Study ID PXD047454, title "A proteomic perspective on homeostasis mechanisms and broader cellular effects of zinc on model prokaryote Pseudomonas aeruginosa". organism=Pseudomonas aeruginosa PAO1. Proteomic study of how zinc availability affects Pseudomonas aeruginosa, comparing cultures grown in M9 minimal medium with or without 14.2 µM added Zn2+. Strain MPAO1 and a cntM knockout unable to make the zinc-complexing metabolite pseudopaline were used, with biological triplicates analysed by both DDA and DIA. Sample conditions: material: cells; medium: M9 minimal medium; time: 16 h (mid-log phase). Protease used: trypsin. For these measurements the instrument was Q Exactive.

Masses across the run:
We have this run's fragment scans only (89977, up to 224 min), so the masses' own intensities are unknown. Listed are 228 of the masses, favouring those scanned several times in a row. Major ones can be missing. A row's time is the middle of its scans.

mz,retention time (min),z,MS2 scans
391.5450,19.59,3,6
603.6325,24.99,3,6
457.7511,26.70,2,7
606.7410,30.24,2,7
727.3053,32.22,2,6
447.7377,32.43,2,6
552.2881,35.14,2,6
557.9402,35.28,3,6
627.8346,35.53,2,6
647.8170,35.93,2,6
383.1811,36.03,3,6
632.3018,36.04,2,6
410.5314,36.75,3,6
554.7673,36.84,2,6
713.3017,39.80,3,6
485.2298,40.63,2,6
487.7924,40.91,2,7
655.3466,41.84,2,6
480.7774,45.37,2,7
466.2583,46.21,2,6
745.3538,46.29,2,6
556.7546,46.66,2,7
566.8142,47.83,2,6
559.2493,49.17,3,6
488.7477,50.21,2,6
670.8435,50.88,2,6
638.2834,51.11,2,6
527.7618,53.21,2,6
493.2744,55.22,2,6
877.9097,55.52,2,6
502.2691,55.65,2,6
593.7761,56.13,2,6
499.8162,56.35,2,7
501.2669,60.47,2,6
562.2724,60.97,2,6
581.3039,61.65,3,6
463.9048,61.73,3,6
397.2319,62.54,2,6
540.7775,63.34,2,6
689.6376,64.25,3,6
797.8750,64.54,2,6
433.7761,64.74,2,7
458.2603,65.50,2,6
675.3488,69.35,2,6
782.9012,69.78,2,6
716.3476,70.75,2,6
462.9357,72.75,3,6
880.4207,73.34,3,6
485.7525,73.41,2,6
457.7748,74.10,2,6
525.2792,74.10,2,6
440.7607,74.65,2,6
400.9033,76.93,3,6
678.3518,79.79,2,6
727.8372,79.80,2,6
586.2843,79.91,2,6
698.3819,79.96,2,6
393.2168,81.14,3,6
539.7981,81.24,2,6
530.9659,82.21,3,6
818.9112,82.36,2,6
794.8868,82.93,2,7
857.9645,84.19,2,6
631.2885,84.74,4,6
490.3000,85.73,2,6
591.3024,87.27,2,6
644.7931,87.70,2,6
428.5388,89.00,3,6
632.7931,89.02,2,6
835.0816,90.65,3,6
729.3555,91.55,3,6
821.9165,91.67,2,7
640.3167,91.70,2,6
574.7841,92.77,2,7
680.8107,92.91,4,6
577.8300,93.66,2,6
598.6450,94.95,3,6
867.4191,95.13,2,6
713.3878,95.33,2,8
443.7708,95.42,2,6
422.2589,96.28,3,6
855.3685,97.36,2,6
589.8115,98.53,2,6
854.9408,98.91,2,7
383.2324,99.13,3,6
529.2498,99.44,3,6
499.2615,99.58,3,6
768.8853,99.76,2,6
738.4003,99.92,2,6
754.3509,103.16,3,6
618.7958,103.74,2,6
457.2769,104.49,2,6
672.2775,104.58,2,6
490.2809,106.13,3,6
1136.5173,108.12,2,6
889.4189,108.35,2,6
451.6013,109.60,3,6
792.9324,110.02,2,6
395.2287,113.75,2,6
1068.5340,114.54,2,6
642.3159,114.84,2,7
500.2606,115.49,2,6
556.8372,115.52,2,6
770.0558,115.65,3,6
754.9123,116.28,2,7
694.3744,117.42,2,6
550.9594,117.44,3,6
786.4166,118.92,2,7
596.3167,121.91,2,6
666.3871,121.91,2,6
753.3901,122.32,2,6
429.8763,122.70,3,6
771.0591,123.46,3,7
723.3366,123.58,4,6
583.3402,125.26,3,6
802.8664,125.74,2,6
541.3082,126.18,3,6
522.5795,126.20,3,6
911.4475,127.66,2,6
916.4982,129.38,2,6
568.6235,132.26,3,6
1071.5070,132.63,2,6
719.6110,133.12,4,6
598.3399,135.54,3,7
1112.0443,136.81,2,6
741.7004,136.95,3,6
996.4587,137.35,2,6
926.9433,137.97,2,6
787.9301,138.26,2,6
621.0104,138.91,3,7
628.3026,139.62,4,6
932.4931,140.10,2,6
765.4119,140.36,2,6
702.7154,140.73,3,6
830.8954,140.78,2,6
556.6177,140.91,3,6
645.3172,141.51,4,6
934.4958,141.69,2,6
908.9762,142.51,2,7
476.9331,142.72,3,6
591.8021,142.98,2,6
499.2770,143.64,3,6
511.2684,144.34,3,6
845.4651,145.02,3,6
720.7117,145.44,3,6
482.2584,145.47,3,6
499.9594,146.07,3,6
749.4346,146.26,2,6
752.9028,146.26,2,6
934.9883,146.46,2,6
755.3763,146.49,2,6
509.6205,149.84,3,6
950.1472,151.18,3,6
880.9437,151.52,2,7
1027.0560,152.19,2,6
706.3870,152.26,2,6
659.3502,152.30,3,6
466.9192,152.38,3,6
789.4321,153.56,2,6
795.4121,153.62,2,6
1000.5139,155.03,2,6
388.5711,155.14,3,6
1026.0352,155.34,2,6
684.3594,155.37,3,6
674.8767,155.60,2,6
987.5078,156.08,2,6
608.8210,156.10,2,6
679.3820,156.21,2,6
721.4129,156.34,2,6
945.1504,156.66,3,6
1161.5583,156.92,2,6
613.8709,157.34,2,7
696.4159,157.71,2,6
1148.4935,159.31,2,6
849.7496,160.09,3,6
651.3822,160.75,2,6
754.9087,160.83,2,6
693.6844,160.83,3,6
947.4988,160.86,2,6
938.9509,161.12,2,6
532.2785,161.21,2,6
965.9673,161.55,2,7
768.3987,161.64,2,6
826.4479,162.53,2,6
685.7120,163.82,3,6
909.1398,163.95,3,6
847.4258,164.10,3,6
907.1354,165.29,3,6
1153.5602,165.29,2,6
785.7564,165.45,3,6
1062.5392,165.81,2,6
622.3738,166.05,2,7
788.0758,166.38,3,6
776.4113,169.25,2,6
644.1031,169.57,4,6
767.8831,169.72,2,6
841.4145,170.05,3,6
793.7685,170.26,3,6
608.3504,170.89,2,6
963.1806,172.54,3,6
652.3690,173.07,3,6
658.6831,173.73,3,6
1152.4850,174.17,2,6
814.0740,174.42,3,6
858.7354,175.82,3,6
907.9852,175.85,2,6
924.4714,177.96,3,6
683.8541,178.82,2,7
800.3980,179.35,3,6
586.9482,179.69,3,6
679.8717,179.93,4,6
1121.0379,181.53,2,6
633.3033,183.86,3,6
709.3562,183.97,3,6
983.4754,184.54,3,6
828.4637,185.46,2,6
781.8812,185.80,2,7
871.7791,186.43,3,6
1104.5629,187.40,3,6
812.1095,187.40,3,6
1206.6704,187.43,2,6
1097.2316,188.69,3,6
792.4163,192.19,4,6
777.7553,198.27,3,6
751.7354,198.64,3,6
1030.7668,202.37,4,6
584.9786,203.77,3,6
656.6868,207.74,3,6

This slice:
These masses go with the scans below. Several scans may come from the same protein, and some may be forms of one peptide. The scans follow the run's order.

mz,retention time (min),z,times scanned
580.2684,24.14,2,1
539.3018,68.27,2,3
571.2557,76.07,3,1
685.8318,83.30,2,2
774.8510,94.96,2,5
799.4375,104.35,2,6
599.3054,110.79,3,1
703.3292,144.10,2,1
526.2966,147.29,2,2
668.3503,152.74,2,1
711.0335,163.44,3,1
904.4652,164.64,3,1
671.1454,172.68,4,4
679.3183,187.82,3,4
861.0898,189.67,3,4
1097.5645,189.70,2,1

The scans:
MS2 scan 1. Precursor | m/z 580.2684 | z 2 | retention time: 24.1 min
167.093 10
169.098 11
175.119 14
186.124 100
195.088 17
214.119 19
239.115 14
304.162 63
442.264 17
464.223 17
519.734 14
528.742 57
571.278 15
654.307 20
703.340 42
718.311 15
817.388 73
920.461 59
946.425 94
Leading candidate: NVENVQGDER, 99%
Labelled peaks: a2 = 186.12 | y8 = 946.43 | y7 = 817.39 | y2 = 304.16 | y6 = 703.34 | b2 = 214.12 | y1 = 175.12

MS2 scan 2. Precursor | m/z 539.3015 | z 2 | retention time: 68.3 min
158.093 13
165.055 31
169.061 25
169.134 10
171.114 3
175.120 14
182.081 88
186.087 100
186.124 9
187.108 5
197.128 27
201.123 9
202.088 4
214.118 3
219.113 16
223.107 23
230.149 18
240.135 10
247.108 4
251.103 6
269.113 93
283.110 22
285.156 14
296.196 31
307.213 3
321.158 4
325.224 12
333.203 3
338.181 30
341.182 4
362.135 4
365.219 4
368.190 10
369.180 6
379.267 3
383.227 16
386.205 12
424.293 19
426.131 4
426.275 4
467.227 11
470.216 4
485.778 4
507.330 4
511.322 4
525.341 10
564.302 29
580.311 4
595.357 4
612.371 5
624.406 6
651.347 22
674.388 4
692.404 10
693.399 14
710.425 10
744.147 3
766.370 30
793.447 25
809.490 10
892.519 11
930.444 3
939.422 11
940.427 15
Leading candidate: NAVTAFLVDK, 35%
Labelled peaks: b2 = 186.09 | y7 = 793.45 | b2-NH3 = 169.06 | b3 = 285.16 | a2 = 158.09 | b4 = 386.21 | y8 = 892.52 | y6 = 692.40 | b4-H2O = 368.19 | b4-NH3 = 369.18 | y6-H2O = 674.39
Looks chimeric with: M[+15.9949]YDAIEYR (2+), giving y1 = 175.12 | y2 = 338.18 | b3 = 426.13 | y3 = 467.23 | y4 = 580.31 | y5 = 651.35 | y6 = 766.37

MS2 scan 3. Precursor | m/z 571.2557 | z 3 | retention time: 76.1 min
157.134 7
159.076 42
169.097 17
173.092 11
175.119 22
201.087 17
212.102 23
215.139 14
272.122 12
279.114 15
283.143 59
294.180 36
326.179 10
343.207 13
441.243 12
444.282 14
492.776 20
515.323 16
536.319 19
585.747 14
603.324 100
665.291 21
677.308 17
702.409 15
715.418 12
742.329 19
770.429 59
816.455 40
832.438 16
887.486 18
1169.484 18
Leading candidate: unidentified

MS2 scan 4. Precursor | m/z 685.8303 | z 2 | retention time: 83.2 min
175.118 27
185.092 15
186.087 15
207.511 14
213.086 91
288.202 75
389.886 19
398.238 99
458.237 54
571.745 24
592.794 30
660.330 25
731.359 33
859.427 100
Leading candidate: ADPDLGAAEGADLR, 90%
Labelled peaks: y9 = 859.43 | internal DP = 213.09 | y2 = 288.20 | y7 = 731.36 | y12++ = 592.79 | y1 = 175.12 | y6 = 660.33 | internal DP-CO = 185.09

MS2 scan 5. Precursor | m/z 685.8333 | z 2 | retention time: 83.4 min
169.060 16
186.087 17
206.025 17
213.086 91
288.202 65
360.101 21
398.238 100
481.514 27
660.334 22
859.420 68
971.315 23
Same precursor as scan 4 and at about the same time. Recurring here: scan 4's y2, y6 and y9.
Leading candidate: ADPDLGAAEGADLR, 60%
Labelled peaks: y9 = 859.42 | y2 = 288.20 | y6 = 660.33 | b2-H2O = 169.06

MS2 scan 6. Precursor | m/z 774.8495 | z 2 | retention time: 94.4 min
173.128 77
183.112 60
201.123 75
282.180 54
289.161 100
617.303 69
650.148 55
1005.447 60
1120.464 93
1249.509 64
Leading candidate: VTVEDC[+57.0215]LDNVDNR, 99%
Labelled peaks: y2 = 289.16 | y9 = 1120.46 | a2 = 173.13 | b2 = 201.12 | y5 = 617.30 | y10 = 1249.51 | b2-H2O = 183.11 | y8 = 1005.45 | b3-H2O = 282.18

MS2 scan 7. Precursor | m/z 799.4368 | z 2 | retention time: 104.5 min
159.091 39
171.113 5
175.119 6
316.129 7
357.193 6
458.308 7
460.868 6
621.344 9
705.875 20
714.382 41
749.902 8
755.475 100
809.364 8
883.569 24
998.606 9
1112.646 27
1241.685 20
Leading candidate: VAWENDKPTVVALR, 99%
Labelled peaks: y7 = 755.48 | y12++ = 714.38 | W immonium = 159.09 | y10 = 1112.65 | y8 = 883.57 | y11 = 1241.69 | y12-NH3++ = 705.88 | y9 = 998.61 | y11++ = 621.34 | y13++ = 749.90 | internal WE = 316.13 | y4 = 458.31 | b3 = 357.19 | y1 = 175.12 | b2 = 171.11

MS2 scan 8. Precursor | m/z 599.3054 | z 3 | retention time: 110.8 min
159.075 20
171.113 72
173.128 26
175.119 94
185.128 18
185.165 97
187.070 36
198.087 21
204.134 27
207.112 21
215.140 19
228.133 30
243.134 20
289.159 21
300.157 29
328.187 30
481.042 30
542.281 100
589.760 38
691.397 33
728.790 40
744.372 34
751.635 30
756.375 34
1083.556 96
Leading candidate: GLGELENPELHQQFGK, 90%
Labelled peaks: y9++ = 542.28 | y9 = 1083.56 | b2 = 171.11 | y6 = 744.37 | b3 = 228.13 | internal LGE = 300.16 | y2 = 204.13

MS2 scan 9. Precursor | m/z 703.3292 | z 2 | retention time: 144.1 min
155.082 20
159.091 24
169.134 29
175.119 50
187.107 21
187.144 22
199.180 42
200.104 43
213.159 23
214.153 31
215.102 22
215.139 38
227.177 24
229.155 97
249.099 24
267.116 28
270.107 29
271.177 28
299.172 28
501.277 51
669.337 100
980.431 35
Leading candidate: no peptide assigned

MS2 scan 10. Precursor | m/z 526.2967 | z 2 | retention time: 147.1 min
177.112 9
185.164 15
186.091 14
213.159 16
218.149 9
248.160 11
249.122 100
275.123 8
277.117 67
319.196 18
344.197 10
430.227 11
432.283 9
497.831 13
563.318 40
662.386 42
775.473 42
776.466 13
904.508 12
Leading candidate: FELVMLATK, 99%
Labelled peaks: a2 = 249.12 | b2 = 277.12 | y6 = 662.39 | y7 = 775.47 | y5 = 563.32 | y3 = 319.20 | internal LV = 213.16 | internal LV-CO = 185.16 | y8 = 904.51 | y2 = 248.16 | internal LVM = 344.20 | y4 = 432.28

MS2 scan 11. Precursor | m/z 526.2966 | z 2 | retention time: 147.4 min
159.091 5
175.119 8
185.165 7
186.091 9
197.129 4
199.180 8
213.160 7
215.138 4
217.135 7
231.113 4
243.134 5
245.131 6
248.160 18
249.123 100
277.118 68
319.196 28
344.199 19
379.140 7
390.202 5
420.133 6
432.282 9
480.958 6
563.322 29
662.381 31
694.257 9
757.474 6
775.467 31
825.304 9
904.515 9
The same precursor as scan 10 and at about the same time. Recurring here: scan 10's b2, y2, y3, y4, y5, y7 and y8.
Leading candidate: FELVMLATK, 99%
Labelled peaks: a2 = 249.12 | b2 = 277.12 | y7 = 775.47 | y5 = 563.32 | y3 = 319.20 | internal LVM = 344.20 | y2 = 248.16 | y4 = 432.28 | y8 = 904.52 | internal LV = 213.16 | internal ML-CO = 217.14 | internal LV-CO = 185.17 | internal ML = 245.13 | b3 = 390.20 | internal EL = 243.13 | internal EL-CO = 215.14

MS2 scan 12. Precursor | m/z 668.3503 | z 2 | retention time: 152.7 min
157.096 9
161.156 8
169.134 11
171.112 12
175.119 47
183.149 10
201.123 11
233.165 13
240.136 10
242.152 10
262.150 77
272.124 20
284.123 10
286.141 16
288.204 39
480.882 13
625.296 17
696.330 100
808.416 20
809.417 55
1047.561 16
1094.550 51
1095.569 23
Leading candidate: AAVGDLLAFTDSR, 99%
Labelled peaks: y6 = 696.33 | y2 = 262.15 | y7 = 809.42 | y10 = 1094.55 | y1 = 175.12 | internal VGD = 272.12 | y5 = 625.30 | internal GDL = 286.14 | internal AV = 171.11 | b3 = 242.15 | internal VG = 157.10

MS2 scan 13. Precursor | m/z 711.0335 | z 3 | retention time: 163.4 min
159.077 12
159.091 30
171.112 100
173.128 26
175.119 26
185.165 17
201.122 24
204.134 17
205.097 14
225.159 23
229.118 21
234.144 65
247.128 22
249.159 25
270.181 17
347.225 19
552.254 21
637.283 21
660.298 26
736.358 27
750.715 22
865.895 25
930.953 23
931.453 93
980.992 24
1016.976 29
Leading candidate: AVVAMGTDYPDGYLLPRHR, 50%
Labelled peaks: b2 = 171.11 | y16++ = 931.45 | y1 = 175.12 | y17++ = 980.99 | b3 = 270.18

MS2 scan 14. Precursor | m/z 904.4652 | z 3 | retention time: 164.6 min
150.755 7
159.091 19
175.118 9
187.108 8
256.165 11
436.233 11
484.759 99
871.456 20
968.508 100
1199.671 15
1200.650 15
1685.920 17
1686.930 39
Leading candidate: LAALDLHPTGPLWGEGDPPSGAGVLDR, 60%
Labelled peaks: y10 = 968.51 | y10++ = 484.76 | y9 = 871.46 | W immonium = 159.09 | b12 = 1199.67 | y9++ = 436.23 | b3 = 256.17 | y1 = 175.12

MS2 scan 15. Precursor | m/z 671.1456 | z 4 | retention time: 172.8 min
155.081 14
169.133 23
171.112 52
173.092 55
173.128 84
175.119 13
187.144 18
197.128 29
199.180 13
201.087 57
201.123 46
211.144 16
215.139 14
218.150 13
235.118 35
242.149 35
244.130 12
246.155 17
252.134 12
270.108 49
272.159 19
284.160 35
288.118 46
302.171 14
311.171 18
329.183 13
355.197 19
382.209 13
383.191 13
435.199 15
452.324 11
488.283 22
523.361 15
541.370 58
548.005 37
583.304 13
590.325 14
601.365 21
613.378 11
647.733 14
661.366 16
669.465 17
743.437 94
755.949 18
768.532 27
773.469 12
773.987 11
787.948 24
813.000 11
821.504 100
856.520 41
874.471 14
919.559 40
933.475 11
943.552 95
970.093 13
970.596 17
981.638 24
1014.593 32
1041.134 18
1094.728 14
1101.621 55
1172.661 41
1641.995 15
Leading candidate: unassigned

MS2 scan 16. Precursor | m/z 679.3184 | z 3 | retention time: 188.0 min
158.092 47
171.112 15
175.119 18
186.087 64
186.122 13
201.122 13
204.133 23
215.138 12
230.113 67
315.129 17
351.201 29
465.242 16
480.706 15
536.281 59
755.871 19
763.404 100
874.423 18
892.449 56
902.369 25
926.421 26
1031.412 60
Leading candidate: unidentified

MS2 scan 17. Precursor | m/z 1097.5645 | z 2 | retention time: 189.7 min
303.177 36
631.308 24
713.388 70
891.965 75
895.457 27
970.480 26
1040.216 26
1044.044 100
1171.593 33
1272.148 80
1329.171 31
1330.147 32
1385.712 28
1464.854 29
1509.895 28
Leading candidate: no peptide assigned

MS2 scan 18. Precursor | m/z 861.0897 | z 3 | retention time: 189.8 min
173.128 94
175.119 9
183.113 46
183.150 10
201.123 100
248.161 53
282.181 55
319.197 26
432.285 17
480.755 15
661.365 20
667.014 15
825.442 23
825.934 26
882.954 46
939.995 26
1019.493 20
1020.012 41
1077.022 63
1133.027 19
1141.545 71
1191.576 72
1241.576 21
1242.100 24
Relative to scan 10, the neutral mass is about 1529.67 Da heavier. Shared peaks include that scan's y2, y3 and y4.
Leading candidate: VTVEDC[+57.0215]LDNVDNRFELVMLATK, 90%
Labelled peaks: b2 = 201.12 | a2 = 173.13 | y19++ = 1141.55 | y18++ = 1077.02 | b3-H2O = 282.18 | y2 = 248.16 | b2-H2O = 183.11 | y15++ = 882.95 | y3 = 319.20 | y14++ = 825.44 | y11++ = 661.37 | y17++ = 1019.49 | y19-NH3++ = 1133.03 | y4 = 432.29

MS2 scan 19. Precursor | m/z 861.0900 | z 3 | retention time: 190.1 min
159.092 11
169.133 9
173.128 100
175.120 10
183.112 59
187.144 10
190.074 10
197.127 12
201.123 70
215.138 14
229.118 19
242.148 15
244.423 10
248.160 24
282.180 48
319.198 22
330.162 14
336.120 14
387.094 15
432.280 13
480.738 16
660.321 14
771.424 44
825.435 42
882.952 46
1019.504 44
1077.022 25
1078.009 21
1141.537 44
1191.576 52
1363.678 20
Same precursor as scan 18 and at about the same time. Recurring here: that scan's y2, y3, y4, y14++, y15++, y17++, y18++ and y19++.
Leading candidate: VTVEDC[+57.0215]LDNVDNRFELVMLATK, 90%
Labelled peaks: a2 = 173.13 | b2 = 201.12 | b2-H2O = 183.11 | b3-H2O = 282.18 | y15++ = 882.95 | y19++ = 1141.54 | y17++ = 1019.50 | y14++ = 825.44 | y18++ = 1077.02 | y2 = 248.16 | y3 = 319.20 | internal VE = 229.12 | y4 = 432.28

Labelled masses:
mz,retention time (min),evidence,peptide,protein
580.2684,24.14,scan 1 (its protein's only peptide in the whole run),NVENVQGDER,Uncharacterized protein (Q9I0B4) (rests on one peptide)
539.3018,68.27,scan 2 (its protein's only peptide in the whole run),NAVTAFLVDK (only a guess),"Probable acyl-CoA dehydrogenase (Q9HUI6), if the peptide is right (rests on one peptide)"
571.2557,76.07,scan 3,unknown,-
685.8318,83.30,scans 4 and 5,ADPDLGAAEGADLR,truD
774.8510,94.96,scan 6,VTVEDC[+57.0215]LDNVDNR,rpoZ
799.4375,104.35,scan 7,VAWENDKPTVVALR,rpoZ
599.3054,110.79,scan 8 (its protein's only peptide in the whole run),GLGELENPELHQQFGK,rnpA (rests on one peptide)
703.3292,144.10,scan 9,unknown,-
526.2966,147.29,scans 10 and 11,FELVMLATK,rpoZ
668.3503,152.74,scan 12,AAVGDLLAFTDSR,truD
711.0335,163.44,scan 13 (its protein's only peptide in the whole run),AVVAMGTDYPDGYLLPRHR (uncertain),"Probable transcriptional regulator (Q9I5E7), if the peptide is right (rests on one peptide)"
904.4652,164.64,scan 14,LAALDLHPTGPLWGEGDPPSGAGVLDR (uncertain),"truD, if the peptide is right"
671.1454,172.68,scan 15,unknown,-
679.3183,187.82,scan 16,unknown,-
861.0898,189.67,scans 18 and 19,VTVEDC[+57.0215]LDNVDNRFELVMLATK,rpoZ
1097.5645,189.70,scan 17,unknown,-

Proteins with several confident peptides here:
- Scans 4 and 12: 2 peptides of tRNA pseudouridine synthase D (truD, Q9HY04). These scans cover residues 101-114 and 224-236 of its 355 residues. Scans 5 and 14 may belong here too.
- Scans 6, 7, 10, 11, 18 and 19: 4 peptides of DNA-directed RNA polymerase subunit omega (rpoZ, Q9HTM1). These scans cover residues 4-25 and 39-52 of its 88 residues.